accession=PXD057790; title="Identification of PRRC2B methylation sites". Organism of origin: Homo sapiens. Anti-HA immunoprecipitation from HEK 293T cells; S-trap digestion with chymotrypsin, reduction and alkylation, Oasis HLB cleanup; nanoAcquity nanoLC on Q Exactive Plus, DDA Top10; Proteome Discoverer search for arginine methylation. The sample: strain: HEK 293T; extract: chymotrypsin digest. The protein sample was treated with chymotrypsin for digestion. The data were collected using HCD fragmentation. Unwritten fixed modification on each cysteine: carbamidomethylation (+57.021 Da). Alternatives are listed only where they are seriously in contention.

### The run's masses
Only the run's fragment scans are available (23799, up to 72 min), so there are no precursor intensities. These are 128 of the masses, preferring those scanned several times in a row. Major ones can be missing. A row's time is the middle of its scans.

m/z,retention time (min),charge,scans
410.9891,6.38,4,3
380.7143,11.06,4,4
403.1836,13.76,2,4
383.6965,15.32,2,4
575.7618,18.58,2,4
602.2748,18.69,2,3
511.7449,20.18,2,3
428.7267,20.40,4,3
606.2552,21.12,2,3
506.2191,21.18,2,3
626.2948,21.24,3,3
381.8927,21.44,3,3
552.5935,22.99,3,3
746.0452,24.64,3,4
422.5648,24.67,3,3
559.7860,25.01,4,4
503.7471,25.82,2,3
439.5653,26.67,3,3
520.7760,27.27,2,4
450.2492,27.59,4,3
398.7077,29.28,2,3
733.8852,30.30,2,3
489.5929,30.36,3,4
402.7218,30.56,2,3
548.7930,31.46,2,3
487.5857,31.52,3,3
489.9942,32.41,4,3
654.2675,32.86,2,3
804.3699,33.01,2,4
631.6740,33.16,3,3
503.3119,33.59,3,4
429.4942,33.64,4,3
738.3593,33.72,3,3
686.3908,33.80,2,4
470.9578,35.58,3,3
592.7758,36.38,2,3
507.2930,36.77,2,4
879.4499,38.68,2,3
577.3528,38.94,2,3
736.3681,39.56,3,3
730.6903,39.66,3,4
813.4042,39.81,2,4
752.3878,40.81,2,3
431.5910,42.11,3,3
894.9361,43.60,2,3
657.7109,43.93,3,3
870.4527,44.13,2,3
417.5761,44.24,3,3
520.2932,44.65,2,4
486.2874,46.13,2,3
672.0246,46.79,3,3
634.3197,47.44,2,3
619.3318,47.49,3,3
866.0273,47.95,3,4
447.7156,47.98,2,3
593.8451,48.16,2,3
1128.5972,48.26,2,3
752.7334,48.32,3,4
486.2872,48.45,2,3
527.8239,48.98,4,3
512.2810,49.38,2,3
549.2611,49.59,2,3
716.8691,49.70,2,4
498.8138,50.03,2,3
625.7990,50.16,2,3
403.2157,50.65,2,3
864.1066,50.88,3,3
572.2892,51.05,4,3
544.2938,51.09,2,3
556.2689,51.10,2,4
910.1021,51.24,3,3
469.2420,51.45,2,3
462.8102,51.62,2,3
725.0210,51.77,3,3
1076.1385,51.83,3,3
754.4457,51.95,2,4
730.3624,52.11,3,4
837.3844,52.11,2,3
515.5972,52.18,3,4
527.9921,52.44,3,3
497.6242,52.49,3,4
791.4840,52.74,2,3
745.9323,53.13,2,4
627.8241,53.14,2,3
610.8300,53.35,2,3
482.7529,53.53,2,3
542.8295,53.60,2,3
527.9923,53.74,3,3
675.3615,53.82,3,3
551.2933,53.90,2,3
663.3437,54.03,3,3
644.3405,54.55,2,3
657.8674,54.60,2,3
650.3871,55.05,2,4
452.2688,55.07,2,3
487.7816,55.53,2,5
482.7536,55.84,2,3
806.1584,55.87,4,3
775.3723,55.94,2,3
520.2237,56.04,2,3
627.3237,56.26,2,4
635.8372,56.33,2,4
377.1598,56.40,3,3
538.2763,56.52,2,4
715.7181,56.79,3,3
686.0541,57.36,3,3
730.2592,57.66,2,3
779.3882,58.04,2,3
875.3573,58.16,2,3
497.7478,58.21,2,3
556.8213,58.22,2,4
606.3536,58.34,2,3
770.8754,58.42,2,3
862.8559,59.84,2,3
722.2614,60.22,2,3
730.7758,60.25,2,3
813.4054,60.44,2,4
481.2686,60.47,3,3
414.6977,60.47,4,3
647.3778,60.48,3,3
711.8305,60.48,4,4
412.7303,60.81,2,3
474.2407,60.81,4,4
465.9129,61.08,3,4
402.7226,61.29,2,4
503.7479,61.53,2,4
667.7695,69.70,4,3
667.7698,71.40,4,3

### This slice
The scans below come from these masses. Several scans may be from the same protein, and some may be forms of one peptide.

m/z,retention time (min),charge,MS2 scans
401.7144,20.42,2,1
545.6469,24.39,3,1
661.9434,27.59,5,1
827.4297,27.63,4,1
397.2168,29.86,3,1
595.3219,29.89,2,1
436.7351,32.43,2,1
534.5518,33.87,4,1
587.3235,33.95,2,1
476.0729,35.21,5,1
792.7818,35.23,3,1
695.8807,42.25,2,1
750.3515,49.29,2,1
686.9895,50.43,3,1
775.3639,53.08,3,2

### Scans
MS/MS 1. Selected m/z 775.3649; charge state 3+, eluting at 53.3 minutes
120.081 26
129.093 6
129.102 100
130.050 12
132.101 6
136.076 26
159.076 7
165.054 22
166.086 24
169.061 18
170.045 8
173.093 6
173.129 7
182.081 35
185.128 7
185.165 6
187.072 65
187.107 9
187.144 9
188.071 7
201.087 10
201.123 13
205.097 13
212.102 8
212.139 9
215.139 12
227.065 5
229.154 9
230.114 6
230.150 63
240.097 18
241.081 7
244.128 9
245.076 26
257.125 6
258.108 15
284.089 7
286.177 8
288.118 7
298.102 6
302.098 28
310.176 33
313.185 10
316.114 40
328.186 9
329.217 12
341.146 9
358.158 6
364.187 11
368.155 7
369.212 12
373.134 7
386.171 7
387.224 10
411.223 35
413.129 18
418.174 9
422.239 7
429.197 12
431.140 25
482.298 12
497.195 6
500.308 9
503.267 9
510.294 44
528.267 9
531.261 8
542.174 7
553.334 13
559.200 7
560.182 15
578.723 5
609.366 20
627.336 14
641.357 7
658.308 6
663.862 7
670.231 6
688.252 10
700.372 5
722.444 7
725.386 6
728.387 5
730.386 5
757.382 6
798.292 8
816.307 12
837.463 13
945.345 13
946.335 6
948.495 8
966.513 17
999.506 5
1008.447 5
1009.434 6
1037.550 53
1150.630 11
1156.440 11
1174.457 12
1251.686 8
Candidate: [+42.0106]-SGEDEQQEQTIAEDLVVTKY
Conf.: almost certain, 99%
Peak identities: 130.050 b1, 136.076 immonium Y, 159.076 a2, 169.061 b2-H2O, 173.093 internal-AE-CO, 173.129 internal-VT-CO, 182.081 y1, 185.128 internal-IA, 187.072 b2, 187.144 internal-TI-CO, 201.087 internal-AE, 201.123 internal-VT, 212.102 internal-QT-H2O, 212.139 internal-TK-H2O, 215.139 internal-TI, 227.065 internal-ED-H2O, 230.114 internal-QT, 230.150 internal-TK, 240.097 internal-EQ-H2O, 245.076 internal-ED, 257.125 internal-QQ, 258.108 internal-EQ, 284.089 internal-GED-H2O, 286.177 internal-TIA, 288.118 a3, 298.102 b3-H2O, 302.098 internal-GED, 310.176 y2, 316.114 b3, 328.186 internal-DLV, 329.217 internal-VTK, 358.158 internal-EDL, 373.134 internal-DEQ, 411.223 y3, 413.129 b4-H2O, 429.197 internal-IAED, 431.140 b4, 510.294 y4, 542.174 b5-H2O, 560.182 b5, 609.366 y5, 670.231 b6-H2O, 722.444 y6, 798.292 b7-H2O, 816.307 b7, 837.463 y7, 945.345 b8, 948.495 y8-H2O, 966.513 y8, 1037.550 y9, 1150.630 y10, 1156.440 b10-H2O, 1174.457 b10, 1251.686 y11

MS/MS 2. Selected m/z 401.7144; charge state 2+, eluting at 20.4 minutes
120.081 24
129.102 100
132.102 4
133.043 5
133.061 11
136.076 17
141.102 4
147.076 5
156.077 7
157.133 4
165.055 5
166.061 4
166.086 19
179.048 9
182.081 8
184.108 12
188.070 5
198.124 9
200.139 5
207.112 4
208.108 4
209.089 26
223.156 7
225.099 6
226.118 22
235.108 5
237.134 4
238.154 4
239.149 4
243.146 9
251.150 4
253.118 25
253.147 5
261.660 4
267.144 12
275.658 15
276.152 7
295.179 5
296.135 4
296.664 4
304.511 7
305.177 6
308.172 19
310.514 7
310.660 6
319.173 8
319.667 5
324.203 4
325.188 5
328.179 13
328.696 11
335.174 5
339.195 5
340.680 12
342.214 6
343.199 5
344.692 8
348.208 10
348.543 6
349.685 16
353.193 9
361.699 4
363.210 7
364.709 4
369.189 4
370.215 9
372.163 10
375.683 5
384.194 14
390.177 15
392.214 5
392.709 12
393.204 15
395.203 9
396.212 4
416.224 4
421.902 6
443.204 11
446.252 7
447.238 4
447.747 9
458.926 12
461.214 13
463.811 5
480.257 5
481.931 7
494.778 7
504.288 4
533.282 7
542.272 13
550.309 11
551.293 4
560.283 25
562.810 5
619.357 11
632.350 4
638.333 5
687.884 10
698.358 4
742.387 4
Candidate: NKVAHSF
Conf.: almost certain, 99%
Peak identities: 120.081 immonium F, 166.086 y1, 198.124 b4-H2O²⁺, 226.118 b2-NH3, 235.108 y2-H2O, 243.146 b2, 253.118 y2, 267.144 b5-NH3²⁺, 275.658 b5²⁺, 296.135 internal-AHS, 308.172 internal-VAH, 310.660 b6-NH3²⁺, 319.173 b6²⁺, 324.203 b3-H2O, 325.188 b3-NH3, 342.214 b3, 344.692 y6²⁺, 372.163 y3-H2O, 390.177 y3, 392.709 precursor-H2O²⁺, 393.204 precursor-NH3²⁺, 395.203 internal-VAHS, 443.204 y4-H2O, 461.214 y4, 533.282 b5-NH3, 542.272 y5-H2O, 550.309 b5, 560.283 y5

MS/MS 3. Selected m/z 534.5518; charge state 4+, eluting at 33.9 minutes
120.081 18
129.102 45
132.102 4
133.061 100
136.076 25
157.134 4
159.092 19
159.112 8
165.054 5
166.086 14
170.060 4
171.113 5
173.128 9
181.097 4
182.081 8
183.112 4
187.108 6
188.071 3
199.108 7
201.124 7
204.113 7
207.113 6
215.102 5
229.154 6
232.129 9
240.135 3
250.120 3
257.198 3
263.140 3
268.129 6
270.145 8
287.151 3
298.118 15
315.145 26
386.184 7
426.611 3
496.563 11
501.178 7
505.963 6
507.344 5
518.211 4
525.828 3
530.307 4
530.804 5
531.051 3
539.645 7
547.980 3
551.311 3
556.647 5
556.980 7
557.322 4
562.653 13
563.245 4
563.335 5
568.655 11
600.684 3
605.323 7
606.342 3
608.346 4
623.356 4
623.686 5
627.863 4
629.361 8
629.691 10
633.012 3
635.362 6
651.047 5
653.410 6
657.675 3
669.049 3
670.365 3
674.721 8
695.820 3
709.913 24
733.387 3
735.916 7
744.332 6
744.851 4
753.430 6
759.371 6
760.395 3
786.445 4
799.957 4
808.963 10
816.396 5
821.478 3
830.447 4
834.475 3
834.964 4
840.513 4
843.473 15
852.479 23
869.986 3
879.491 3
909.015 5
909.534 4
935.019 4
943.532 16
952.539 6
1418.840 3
Candidate: KKEKEMKKGIAFPTSISVN
Conf.: highly likely, 90%
Peak identities: 120.081 immonium F, 129.102 b2²⁺, 133.061 y1, 159.112 internal-SV-CO, 171.113 internal-GI, 173.128 internal-SI-CO, 181.097 internal-PT-H2O, 183.112 internal-SI-H2O, 187.108 internal-SV, 199.108 internal-PT, 201.124 internal-SI, 215.102 y2-NH3, 232.129 y2, 257.198 b2, 505.963 b13³⁺, 539.645 b14³⁺, 568.655 b15³⁺, 608.346 y12-H2O²⁺, 627.863 b11-NH3²⁺, 635.362 b17³⁺, 709.913 b12²⁺, 799.957 b14-H2O²⁺, 808.963 b14²⁺, 843.473 b15-H2O²⁺, 852.479 b15²⁺, 909.015 b16²⁺, 943.532 b17-H2O²⁺, 952.539 b17²⁺

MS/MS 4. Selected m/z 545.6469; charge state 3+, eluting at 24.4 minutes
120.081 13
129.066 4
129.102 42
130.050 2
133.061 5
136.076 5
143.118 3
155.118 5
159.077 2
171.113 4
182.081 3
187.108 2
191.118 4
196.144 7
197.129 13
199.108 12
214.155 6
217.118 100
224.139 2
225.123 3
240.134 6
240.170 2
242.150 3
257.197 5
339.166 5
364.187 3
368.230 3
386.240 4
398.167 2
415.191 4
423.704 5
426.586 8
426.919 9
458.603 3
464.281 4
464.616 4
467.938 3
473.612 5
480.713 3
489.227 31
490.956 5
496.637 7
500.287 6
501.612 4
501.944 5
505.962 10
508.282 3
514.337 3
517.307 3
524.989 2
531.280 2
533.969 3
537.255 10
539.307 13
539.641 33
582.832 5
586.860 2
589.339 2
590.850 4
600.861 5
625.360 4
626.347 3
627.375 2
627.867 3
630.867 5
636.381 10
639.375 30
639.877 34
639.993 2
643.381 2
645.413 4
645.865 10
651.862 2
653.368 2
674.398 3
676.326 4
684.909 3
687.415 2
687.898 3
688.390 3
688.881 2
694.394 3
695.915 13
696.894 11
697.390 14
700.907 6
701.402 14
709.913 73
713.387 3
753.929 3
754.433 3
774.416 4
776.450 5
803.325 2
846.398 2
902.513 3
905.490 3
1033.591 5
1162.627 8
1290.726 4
Against scan 3, this peptide measures about 500.26 Da lighter. Shared peaks include that scan's b2, b2²⁺ and b12²⁺.
Candidate: KKEKEMKKGIAFPT
Conf.: almost certain, 99%
Peak identities: 120.081 immonium F, 129.102 b2²⁺, 143.118 internal-GI-CO, 171.113 internal-GI, 199.108 y2-H2O, 217.118 y2, 240.170 b2-NH3, 242.150 internal-GIA, 257.197 b2, 364.187 y3, 368.230 b3-H2O, 386.240 b3, 514.337 b4, 539.641 precursor-H2O³⁺, 600.861 b10²⁺, 625.360 y11²⁺, 626.347 b5-NH3, 627.375 b11-H2O²⁺, 627.867 b11-NH3²⁺, 636.381 b11²⁺, 643.381 b5, 700.907 b12-H2O²⁺, 701.402 b12-NH3²⁺, 709.913 b12²⁺, 753.929 y13²⁺, 754.433 y13²⁺ isotope, 774.416 b6, 902.513 b7

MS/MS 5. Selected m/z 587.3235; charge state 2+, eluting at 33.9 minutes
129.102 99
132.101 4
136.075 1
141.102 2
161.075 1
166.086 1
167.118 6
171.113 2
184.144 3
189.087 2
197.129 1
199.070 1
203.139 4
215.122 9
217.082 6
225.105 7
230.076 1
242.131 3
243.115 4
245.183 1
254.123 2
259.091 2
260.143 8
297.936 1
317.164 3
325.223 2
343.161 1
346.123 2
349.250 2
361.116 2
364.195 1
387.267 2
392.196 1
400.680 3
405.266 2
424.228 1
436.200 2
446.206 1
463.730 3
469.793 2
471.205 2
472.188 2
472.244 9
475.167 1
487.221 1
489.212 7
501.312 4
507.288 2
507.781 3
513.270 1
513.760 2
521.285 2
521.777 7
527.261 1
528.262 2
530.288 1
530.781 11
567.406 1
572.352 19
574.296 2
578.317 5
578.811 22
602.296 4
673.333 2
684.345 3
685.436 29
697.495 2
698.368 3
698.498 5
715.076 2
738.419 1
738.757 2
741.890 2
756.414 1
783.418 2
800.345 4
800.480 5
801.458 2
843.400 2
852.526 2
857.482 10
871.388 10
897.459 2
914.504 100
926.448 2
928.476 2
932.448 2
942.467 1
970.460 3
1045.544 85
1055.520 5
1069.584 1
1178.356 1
Candidate: KMGGDIANRVL
Conf.: almost certain, 99%
Peak identities: 132.101 y1, 230.076 internal-GGD, 242.131 b2-H2O, 243.115 b2-NH3, 260.143 b2, 317.164 b3, 343.161 internal-GGDI, 361.116 internal-MGGD, 387.267 y3, 463.730 b9-NH3²⁺, 471.205 b5-H2O, 472.188 b5-NH3, 472.244 b9²⁺, 489.212 b5, 501.312 y4, 521.777 b10²⁺, 572.352 y5, 578.317 precursor-H2O²⁺, 578.811 precursor-NH3²⁺, 602.296 b6, 673.333 b7, 685.436 y6, 857.482 y8, 914.504 y9, 926.448 b9-NH3, 1045.544 y10

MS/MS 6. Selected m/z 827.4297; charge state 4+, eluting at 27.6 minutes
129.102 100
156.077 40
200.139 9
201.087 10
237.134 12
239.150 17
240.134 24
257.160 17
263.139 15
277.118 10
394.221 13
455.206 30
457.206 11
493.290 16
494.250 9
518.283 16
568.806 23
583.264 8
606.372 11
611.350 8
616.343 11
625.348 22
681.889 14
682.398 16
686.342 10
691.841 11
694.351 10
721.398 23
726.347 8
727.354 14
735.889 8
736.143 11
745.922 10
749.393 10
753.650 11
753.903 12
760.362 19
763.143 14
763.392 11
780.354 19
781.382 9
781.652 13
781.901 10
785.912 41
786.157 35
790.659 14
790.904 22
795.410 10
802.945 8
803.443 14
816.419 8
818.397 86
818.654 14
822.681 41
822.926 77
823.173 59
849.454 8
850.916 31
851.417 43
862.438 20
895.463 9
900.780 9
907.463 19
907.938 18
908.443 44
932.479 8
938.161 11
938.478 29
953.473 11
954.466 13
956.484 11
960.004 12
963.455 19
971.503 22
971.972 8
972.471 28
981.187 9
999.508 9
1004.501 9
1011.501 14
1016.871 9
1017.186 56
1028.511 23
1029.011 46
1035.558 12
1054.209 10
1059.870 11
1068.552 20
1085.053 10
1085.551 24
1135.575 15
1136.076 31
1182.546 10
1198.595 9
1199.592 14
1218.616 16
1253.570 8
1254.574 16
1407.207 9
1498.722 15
Candidate: KQHVIDGEKTIIQNPTDQQKKDHEKAEF with an M+2 precursor
Conf.: almost certain, 99%
Peak identities: 239.150 b2-H2O, 240.134 b2-NH3, 257.160 b2, 277.118 y2-H2O, 394.221 b3, 493.290 b4, 518.283 b9²⁺, 568.806 b10²⁺, 606.372 b5, 616.343 b11-H2O²⁺, 625.348 b11²⁺, 681.889 b12²⁺, 694.351 y11²⁺, 721.398 b6, 745.922 b13²⁺, 760.362 y6, 802.945 b14²⁺, 803.443 b14²⁺ isotope, 822.681 precursor-NH3⁴⁺, 822.926 precursor-NH3⁴⁺ isotope, 823.173 precursor-NH3⁴⁺ 2nd isotope, 850.916 y14²⁺, 851.417 y14²⁺ isotope, 907.463 b8, 907.938 y15²⁺, 908.443 y15²⁺ isotope, 963.455 y16-NH3²⁺, 971.972 y16²⁺, 972.471 y16²⁺ isotope, 1028.511 y17²⁺, 1029.011 y17²⁺ isotope, 1035.558 b9, 1085.053 y18²⁺, 1085.551 y18²⁺ isotope, 1135.575 y19²⁺, 1136.076 y19²⁺ isotope

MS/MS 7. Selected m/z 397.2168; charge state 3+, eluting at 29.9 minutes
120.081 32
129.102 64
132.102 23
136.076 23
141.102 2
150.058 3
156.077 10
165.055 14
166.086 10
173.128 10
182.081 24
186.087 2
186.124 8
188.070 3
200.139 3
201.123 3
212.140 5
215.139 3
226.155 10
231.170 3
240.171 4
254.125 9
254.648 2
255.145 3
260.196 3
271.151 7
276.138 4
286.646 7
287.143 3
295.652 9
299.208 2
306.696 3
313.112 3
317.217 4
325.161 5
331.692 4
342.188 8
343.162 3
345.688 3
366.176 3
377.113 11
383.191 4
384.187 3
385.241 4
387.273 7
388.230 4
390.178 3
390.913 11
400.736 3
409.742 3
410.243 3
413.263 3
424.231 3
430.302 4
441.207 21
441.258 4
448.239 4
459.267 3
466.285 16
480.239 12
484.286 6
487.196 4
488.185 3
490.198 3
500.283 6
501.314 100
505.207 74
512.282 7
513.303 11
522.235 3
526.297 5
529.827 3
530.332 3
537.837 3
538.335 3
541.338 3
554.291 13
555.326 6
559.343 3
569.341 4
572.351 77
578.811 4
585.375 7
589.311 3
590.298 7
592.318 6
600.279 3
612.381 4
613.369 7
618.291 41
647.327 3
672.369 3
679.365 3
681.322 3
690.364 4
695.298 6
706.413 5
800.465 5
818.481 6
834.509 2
Against scan 5, this peptide measures about 16.00 Da heavier. Recurring here: scan 5's y1, y3, y4 and y5. Shifted by that mass, divided by the ion's charge: scan 5's b2 to 276.138, b5 to 505.207, b6 to 618.291, b9²⁺ to 480.239.
Candidate: KM[+15.9949]GGDIANRVL
Conf.: almost certain, 99%
Peak identities: 132.102 y1, 212.140 b2-CH4SO, 231.170 y2, 276.138 b2, 342.188 internal-ANR, 343.162 internal-GGDI, 377.113 internal-M[+15.9949]GGD, 387.273 y3, 390.178 b4, 400.736 y7²⁺, 441.207 b5-CH4SO, 441.258 internal-ANRV, 480.239 b9²⁺, 484.286 y4-NH3, 487.196 b5-H2O, 488.185 b5-NH3, 501.314 y4, 505.207 b5, 554.291 b6-CH4SO, 555.326 y5-NH3, 572.351 y5, 590.298 a6, 600.279 b6-H2O, 618.291 b6, 800.465 y7
Probable second peptide in the scan: KKPKFELGKL, charge 3, m/z 396.59; its peaks: 260.196 y2, 317.217 y3, 430.302 y4, 559.343 y5, 706.413 y6, 834.509 y7

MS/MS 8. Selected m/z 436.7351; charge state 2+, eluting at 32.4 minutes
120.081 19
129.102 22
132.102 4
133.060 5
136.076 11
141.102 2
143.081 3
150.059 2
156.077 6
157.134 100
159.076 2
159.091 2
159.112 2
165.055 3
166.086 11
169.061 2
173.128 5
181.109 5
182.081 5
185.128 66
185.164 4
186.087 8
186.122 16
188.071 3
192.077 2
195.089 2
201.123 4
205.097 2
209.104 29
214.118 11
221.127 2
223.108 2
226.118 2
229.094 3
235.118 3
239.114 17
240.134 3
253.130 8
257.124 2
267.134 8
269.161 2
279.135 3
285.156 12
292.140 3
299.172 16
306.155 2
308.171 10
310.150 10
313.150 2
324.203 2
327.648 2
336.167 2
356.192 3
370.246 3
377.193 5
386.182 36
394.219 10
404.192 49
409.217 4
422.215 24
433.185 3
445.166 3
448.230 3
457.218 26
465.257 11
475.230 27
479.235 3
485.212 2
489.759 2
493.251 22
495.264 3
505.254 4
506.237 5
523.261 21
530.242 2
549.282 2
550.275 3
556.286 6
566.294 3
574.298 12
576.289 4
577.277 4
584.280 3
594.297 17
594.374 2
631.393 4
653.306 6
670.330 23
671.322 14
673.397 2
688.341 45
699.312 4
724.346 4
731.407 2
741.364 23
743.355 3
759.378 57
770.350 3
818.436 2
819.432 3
Candidate: IANVAHTF
Conf.: almost certain, 99%
Peak identities: 120.081 immonium F, 157.134 a2, 166.086 y1, 181.109 internal-AH-CO, 185.128 b2, 186.087 internal-AN, 186.122 internal-NV-CO, 209.104 internal-AH, 214.118 internal-NV, 239.114 internal-HT, 267.134 y2, 285.156 internal-ANV, 292.140 internal-AHT-H2O, 299.172 b3, 308.171 internal-VAH, 310.150 internal-AHT, 356.192 internal-ANVA, 386.182 y3-H2O, 404.192 y3, 409.217 internal-VAHT, 422.215 internal-NVAH, 457.218 y4-H2O, 475.230 y4, 556.286 y5-H2O, 574.298 y5, 670.330 y6-H2O, 688.341 y6, 741.364 y7-H2O, 759.378 y7

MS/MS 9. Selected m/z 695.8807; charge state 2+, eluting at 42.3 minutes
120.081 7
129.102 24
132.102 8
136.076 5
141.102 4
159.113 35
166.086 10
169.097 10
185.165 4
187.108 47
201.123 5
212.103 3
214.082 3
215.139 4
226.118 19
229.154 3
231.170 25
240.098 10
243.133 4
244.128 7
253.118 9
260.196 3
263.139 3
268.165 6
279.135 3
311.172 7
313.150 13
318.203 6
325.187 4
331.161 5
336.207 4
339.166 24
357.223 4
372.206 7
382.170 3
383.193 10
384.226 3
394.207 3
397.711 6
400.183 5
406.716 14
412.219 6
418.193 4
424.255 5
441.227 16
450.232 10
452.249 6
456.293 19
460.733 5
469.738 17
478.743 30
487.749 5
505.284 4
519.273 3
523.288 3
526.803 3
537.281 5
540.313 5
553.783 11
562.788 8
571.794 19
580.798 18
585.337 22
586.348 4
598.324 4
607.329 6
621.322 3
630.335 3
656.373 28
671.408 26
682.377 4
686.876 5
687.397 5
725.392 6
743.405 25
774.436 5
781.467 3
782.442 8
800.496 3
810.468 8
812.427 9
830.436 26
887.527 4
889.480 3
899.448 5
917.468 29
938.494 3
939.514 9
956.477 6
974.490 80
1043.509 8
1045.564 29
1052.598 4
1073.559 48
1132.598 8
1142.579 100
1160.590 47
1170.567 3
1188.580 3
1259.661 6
Candidate: RSLVEASSSGVSVL
Conf.: almost certain, 99%
Peak identities: 132.102 y1, 159.113 internal-VS-CO, 169.097 internal-VS-H2O, 187.108 internal-VS, 201.123 internal-SL, 226.118 internal-SGV-H2O, 231.170 y2, 244.128 internal-SGV, 318.203 y3, 331.161 internal-SSGV, 357.223 b3, 372.206 b7²⁺, 406.716 b8-H2O²⁺, 450.232 b9-H2O²⁺, 456.293 b4, 478.743 b10-H2O²⁺, 487.749 b10²⁺, 537.281 b11²⁺, 571.794 b12-H2O²⁺, 580.798 b12²⁺, 585.337 b5, 621.322 b13-H2O²⁺, 630.335 b13²⁺, 656.373 b6, 686.876 precursor-H2O²⁺, 725.392 b7-H2O, 743.405 b7, 812.427 b8-H2O, 830.436 b8, 917.468 b9, 956.477 b10-H2O, 974.490 b10, 1045.564 a11, 1073.559 b11, 1132.598 a12, 1142.579 b12-H2O, 1160.590 b12, 1259.661 b13

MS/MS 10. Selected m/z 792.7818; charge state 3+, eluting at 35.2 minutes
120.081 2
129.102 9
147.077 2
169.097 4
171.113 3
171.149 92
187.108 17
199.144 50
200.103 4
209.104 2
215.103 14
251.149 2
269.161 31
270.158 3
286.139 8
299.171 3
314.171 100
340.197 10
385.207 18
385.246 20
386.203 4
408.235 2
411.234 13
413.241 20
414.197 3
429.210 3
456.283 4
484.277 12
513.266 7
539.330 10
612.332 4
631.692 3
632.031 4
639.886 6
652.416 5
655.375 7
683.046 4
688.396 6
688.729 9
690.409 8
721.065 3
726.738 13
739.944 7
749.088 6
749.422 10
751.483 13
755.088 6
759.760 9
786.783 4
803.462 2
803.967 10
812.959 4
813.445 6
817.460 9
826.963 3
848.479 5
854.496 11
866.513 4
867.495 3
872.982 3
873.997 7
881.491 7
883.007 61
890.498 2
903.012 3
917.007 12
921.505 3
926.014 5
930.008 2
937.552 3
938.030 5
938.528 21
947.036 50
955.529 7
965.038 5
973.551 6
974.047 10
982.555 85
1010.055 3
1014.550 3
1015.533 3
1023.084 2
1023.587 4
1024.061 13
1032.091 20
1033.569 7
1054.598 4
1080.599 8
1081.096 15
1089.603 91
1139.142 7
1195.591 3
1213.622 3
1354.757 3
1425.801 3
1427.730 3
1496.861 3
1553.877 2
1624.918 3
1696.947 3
Candidate: VVDVAQGTQVTGRKADVIKAAHL
Conf.: almost certain, 99%
Peak identities: 171.113 internal-VA, 171.149 a2, 187.108 internal-VD-CO, 199.144 b2, 200.103 internal-AQ, 209.104 internal-AH, 215.103 internal-VD, 251.149 y2-H2O, 269.161 y2, 286.139 internal-DVA, 299.171 internal-VAQ, 314.171 b3, 340.197 y3, 385.207 internal-VDVA, 385.246 a4, 386.203 internal-GTQV, 408.235 internal-KAAH, 411.234 y4, 413.241 b4, 414.197 internal-DVAQ, 456.283 a5, 484.277 b5, 539.330 y5, 612.332 b6, 639.886 y12²⁺, 652.416 y6, 688.396 y20³⁺, 688.729 y20³⁺ isotope, 690.409 y13²⁺, 726.738 y21³⁺, 739.944 y14²⁺, 751.483 y7, 759.760 y22³⁺, 786.783 precursor-H2O³⁺, 803.967 y15²⁺, 854.496 y16²⁺, 866.513 y8, 873.997 y17-H2O²⁺, 883.007 y17²⁺, 937.552 y9, 938.030 y18-H2O²⁺, 938.528 y18-NH3²⁺, 947.036 y18²⁺, 973.551 y19-H2O²⁺, 974.047 y19-NH3²⁺, 982.555 y19²⁺, 1023.084 y20-H2O²⁺, 1023.587 y20-H2O²⁺ isotope, 1032.091 y20²⁺, 1054.598 b21²⁺, 1080.599 y21-H2O²⁺, 1081.096 y21-NH3²⁺, 1089.603 y21²⁺, 1139.142 y22²⁺

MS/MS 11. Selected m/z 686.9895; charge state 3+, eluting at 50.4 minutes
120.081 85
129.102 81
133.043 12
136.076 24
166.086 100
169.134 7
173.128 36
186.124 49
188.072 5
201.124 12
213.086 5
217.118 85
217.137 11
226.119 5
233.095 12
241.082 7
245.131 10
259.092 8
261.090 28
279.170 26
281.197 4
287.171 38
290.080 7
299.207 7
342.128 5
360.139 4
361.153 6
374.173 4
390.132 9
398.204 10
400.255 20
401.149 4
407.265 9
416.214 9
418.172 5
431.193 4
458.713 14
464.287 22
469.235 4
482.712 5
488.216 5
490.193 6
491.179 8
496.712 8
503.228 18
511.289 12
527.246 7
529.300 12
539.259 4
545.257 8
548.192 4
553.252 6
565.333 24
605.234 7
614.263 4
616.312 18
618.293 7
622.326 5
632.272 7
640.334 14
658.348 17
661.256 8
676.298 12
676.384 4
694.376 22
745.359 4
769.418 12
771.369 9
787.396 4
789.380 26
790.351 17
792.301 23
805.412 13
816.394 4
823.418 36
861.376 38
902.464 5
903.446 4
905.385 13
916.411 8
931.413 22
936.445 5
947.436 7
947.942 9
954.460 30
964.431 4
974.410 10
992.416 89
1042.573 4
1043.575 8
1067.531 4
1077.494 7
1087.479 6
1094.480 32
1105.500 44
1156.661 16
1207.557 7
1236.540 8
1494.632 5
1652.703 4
Candidate: SLCEKGDAMIMEETGKIF
Conf.: almost certain, 99%
Peak identities: 120.081 immonium F, 133.043 immonium C(cam), 166.086 y1, 173.128 a2, 186.124 internal-KG, 201.124 b2, 217.137 internal-MI-CO, 233.095 internal-ME-CO, 241.082 internal-EE-H2O, 245.131 internal-MI, 259.092 internal-EE, 261.090 internal-ME, 279.170 y2, 287.171 internal-TGK, 290.080 internal-CE, 299.207 internal-GKI, 342.128 internal-EET-H2O, 360.139 internal-EET, 361.153 b3, 374.173 internal-IME, 390.132 internal-MEE, 400.255 internal-TGKI, 407.265 y3, 416.214 internal-ETGK, 418.172 internal-CEK, 431.193 b8²⁺, 464.287 y4, 490.193 b4, 491.179 internal-MEET, 496.712 b9²⁺, 553.252 b10²⁺, 565.333 y5, 618.293 b5, 694.376 y6, 805.412 y7-H2O, 823.418 y7, 861.376 b8, 936.445 y8-H2O, 947.436 b17²⁺, 947.942 b17²⁺ isotope, 954.460 y8, 974.410 b9-H2O, 992.416 b9, 1105.500 b10, 1236.540 b11, 1494.632 b13, 1652.703 b15

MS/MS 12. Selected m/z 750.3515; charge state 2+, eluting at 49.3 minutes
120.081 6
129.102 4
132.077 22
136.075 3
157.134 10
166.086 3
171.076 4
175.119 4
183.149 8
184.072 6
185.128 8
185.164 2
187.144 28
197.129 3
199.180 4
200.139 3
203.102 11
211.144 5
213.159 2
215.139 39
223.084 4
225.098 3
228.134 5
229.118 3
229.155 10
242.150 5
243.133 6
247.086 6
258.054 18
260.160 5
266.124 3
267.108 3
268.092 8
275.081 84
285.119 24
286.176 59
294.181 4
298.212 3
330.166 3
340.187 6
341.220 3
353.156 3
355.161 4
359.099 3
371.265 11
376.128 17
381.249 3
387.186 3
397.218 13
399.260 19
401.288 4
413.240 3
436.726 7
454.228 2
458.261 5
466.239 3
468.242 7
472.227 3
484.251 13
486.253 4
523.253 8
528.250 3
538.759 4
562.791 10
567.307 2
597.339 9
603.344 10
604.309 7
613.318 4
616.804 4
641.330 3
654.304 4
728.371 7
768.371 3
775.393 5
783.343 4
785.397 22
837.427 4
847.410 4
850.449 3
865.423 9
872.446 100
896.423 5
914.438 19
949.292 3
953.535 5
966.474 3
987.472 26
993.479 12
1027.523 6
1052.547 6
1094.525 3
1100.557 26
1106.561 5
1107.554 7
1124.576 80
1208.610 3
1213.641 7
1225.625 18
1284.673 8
Candidate: NCTPIEGMLSHQL
Conf.: almost certain, 99%
Peak identities: 242.150 y2-H2O, 243.133 y2-NH3, 247.086 a2, 258.054 b2-NH3, 260.160 y2, 275.081 b2, 340.187 internal-PIE, 353.156 internal-SHQ, 359.099 b3-NH3, 376.128 b3, 397.218 y3, 466.239 y4-H2O, 484.251 y4, 528.250 internal-PIEGM, 562.791 y10²⁺, 597.339 y5, 604.309 y11-H2O²⁺, 613.318 y11²⁺, 641.330 internal-PIEGML, 728.371 y6, 768.371 y7-NH3, 785.397 y7, 896.423 y8-H2O, 914.438 y8, 1027.523 y9, 1106.561 y10-H2O, 1107.554 y10-NH3, 1124.576 y10, 1225.625 y11

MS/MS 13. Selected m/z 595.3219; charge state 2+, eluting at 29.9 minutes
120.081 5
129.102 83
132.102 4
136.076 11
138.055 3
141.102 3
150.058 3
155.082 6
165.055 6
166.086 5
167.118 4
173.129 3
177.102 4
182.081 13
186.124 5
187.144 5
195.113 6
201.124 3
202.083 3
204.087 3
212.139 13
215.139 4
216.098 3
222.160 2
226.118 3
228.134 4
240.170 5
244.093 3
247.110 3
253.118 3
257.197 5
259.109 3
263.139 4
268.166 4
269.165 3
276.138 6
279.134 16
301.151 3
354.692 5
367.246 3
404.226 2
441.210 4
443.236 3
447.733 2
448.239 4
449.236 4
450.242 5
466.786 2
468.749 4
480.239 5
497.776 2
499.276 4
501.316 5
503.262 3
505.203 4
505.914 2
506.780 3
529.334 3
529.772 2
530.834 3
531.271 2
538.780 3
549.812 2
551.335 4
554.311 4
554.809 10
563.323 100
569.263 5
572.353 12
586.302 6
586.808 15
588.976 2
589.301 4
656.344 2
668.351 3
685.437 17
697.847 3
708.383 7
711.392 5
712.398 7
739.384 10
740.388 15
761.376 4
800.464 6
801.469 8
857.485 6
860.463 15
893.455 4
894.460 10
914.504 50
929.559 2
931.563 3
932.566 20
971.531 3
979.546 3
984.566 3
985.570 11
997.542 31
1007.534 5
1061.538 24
The same neutral mass as scan 7, in a different charge state and at about the same time. Shared peaks include scan 7's b2, b5, b9²⁺, y1, y4, y5 and y7.
Candidate: KM[+15.9949]GGDIANRVL
Conf.: almost certain, 99%
Peak identities: 132.102 y1, 212.139 b2-CH4SO, 259.109 b2-NH3, 276.138 b2, 441.210 b5-CH4SO, 480.239 b9²⁺, 499.276 y10-CH4SO²⁺, 501.316 y4, 505.203 b5, 529.772 b10²⁺, 531.271 y10²⁺, 563.323 precursor-CH4SO²⁺, 572.353 y5, 586.808 precursor-NH3²⁺, 685.437 y6, 800.464 y7, 857.485 y8, 914.504 y9, 997.542 y10-CH4SO, 1061.538 y10

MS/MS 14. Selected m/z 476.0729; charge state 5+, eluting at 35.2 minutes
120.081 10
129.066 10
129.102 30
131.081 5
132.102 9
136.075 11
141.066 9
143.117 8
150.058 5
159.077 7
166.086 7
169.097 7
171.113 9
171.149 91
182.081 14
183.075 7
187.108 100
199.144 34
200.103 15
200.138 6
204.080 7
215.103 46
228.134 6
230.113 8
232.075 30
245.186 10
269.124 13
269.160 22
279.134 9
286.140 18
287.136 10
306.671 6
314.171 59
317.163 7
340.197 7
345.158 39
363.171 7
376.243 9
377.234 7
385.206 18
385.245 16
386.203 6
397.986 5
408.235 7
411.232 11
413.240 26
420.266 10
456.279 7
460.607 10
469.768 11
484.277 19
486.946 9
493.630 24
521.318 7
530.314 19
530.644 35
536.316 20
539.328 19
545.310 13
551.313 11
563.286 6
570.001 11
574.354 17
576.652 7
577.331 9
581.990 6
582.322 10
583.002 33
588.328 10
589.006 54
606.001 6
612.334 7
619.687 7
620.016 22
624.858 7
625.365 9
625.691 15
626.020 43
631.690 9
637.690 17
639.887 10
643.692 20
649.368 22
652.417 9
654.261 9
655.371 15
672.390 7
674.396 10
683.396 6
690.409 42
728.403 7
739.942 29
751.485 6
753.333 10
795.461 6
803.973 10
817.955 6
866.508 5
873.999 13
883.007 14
The same neutral mass as scan 10, at another charge and at about the same time. Shared peaks include that scan's y6, y7, y8, y12²⁺, y13²⁺, y14²⁺, y15²⁺ and y17²⁺.
Candidate: VVDVAQGTQVTGRKADVIKAAHL
Conf.: almost certain, 99%
Peak identities: 132.102 y1, 171.149 a2, 199.144 b2, 269.124 internal-QGT-H2O, 269.160 y2, 286.140 internal-DVA, 287.136 internal-QGT, 314.171 b3, 340.197 y3, 376.243 y7²⁺, 385.206 internal-VDVA, 385.245 a4, 386.203 internal-GTQV, 408.235 internal-KAAH, 411.232 y4, 413.240 b4, 456.279 a5, 460.607 y13³⁺, 484.277 b5, 493.630 y14³⁺, 536.316 y15³⁺, 539.328 y5, 570.001 y16³⁺, 589.006 y17³⁺, 612.334 b6, 631.690 y18³⁺, 639.887 y12²⁺, 652.417 y6, 655.371 y19³⁺, 690.409 y13²⁺, 739.942 y14²⁺, 751.485 y7, 795.461 y15-NH3²⁺, 803.973 y15²⁺, 866.508 y8, 873.999 y17-H2O²⁺, 883.007 y17²⁺

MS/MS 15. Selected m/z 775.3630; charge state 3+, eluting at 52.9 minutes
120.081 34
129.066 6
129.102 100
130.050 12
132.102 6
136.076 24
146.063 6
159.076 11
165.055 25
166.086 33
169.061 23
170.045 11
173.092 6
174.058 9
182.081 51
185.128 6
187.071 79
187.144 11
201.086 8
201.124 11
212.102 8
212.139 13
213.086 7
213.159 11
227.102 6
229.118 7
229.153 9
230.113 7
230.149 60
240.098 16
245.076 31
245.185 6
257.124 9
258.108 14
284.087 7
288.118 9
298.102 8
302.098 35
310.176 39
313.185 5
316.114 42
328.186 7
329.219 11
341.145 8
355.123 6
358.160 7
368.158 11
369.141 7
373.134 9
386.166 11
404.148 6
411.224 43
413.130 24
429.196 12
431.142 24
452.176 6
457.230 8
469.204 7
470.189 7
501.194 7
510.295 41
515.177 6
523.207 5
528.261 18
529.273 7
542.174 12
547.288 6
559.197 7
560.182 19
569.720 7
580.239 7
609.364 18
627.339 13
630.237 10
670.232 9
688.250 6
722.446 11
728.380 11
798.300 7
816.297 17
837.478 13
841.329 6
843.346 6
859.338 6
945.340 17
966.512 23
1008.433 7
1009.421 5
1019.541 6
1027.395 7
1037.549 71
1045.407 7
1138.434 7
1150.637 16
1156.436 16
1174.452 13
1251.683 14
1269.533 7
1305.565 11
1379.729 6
The same precursor as scan 1 and at about the same time. Recurring here: scan 1's y4, y5, y6, y7, y8, y9, y10 and y11.
Candidate: [+42.0106]-SGEDEQQEQTIAEDLVVTKY
Conf.: almost certain, 99%
Peak identities: 130.050 b1, 136.076 immonium Y, 159.076 a2, 169.061 b2-H2O, 173.092 internal-AE-CO, 182.081 y1, 185.128 internal-IA, 187.071 b2, 201.086 internal-AE, 201.124 internal-VT, 212.102 internal-QT-H2O, 212.139 internal-TK-H2O, 213.159 internal-LV, 229.118 internal-DL, 230.113 internal-QT, 230.149 internal-TK, 240.098 internal-EQ-H2O, 245.076 internal-ED, 257.124 internal-QQ, 258.108 internal-EQ, 284.087 internal-GED-H2O, 288.118 a3, 298.102 b3-H2O, 302.098 internal-GED, 310.176 y2, 316.114 b3, 328.186 internal-DLV, 329.219 internal-VTK, 355.123 internal-DEQ-H2O, 358.160 internal-EDL, 368.158 internal-EQQ-H2O, 373.134 internal-DEQ, 386.166 internal-EQQ, 411.224 y3, 413.130 b4-H2O, 429.196 internal-IAED, 431.142 b4, 457.230 internal-EDLV, 501.194 internal-DEQQ, 510.295 y4, 542.174 b5-H2O, 560.182 b5, 609.364 y5, 670.232 b6-H2O, 688.250 b6, 722.446 y6, 798.300 b7-H2O, 816.297 b7, 837.478 y7, 945.340 b8, 966.512 y8, 1019.541 y9-H2O, 1037.549 y9, 1150.637 y10, 1156.436 b10-H2O, 1174.452 b10, 1251.683 y11, 1269.533 b11-H2O, 1379.729 y12

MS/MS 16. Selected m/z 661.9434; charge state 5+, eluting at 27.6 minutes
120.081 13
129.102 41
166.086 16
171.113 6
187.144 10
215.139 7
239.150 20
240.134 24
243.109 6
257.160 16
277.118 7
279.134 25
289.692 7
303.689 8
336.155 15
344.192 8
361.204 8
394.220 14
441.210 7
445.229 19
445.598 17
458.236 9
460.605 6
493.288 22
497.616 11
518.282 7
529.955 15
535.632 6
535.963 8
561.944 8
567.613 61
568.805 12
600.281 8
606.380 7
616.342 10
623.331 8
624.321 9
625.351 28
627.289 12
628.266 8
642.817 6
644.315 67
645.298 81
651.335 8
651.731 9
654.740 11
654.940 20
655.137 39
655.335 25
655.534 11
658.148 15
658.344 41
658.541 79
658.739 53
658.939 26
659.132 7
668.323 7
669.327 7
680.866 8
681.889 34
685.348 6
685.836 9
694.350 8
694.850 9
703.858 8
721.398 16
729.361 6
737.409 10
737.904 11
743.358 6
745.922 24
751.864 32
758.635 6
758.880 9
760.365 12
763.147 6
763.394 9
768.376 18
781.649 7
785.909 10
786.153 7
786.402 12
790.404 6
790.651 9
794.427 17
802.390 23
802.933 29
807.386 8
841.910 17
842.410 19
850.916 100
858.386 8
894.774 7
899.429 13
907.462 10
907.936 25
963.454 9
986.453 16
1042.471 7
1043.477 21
Candidate: KQHVIDGEKTIIQNPTDQQKKDHEKAEF with an M+1 precursor
Conf.: almost certain, 99%
Peak identities: 120.081 b2-H2O²⁺, 166.086 y1, 187.144 internal-TI-CO, 215.139 internal-TI, 239.150 b2-H2O, 240.134 b2-NH3, 243.109 internal-QN, 257.160 b2, 277.118 y2-H2O, 303.689 b5²⁺, 361.204 b6²⁺, 394.220 b3, 441.210 internal-QNPT, 445.229 b8-H2O²⁺, 493.288 b4, 497.616 b13³⁺, 518.282 b9²⁺, 535.632 b14³⁺, 535.963 b14³⁺ isotope, 567.613 y14³⁺, 568.805 b10²⁺, 616.342 b11-H2O²⁺, 625.351 b11²⁺, 658.148 precursor-H2O⁵⁺, 658.344 precursor-NH3⁵⁺, 658.541 precursor-NH3⁵⁺ isotope, 658.739 precursor-NH3⁵⁺ 2nd isotope, 658.939 precursor-NH3⁵⁺ 3rd isotope, 681.889 b12²⁺, 685.348 y11-H2O²⁺, 685.836 y11-NH3²⁺, 694.350 y11²⁺, 694.850 y11²⁺ isotope, 721.398 b6, 737.409 b13-NH3²⁺, 743.358 y12-NH3²⁺, 745.922 b13²⁺, 751.864 y12²⁺, 760.365 y6, 794.427 b14-NH3²⁺, 802.390 y13²⁺, 841.910 y14-H2O²⁺, 842.410 y14-NH3²⁺, 850.916 y14²⁺, 899.429 y15-NH3²⁺, 907.462 b8, 907.936 y15²⁺, 963.454 y16-NH3²⁺, 986.453 y8-NH3

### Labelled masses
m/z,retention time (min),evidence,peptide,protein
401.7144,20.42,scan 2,NKVAHSF,PA2G4
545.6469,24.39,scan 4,KKEKEMKKGIAFPT,PA2G4
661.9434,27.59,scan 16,KQHVIDGEKTIIQNPTDQQKKDHEKAEF with an M+1 precursor,PA2G4
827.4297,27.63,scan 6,KQHVIDGEKTIIQNPTDQQKKDHEKAEF with an M+2 precursor,PA2G4
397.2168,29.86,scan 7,KM[+15.9949]GGDIANRVL,PA2G4
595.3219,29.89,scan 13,KM[+15.9949]GGDIANRVL,PA2G4
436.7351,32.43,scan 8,IANVAHTF,PA2G4
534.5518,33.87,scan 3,KKEKEMKKGIAFPTSISVN,PA2G4
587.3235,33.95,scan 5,KMGGDIANRVL,PA2G4
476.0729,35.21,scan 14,VVDVAQGTQVTGRKADVIKAAHL,PA2G4
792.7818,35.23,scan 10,VVDVAQGTQVTGRKADVIKAAHL,PA2G4
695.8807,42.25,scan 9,RSLVEASSSGVSVL,PA2G4
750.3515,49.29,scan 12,NCTPIEGMLSHQL,PA2G4
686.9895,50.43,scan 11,SLCEKGDAMIMEETGKIF,PA2G4
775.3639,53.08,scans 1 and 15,[+42.0106]-SGEDEQQEQTIAEDLVVTKY,PA2G4

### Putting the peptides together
- Scans 1, 2, 3, 4, 5, 6, 7, 8, 9, 10, 11, 12, 13, 14, 15 and 16: 11 peptides of Proliferation-associated protein 2G4 (PA2G4, Q9UQ80). These scans cover residues 2-83, 118-148 and 171-218 of its 394 residues.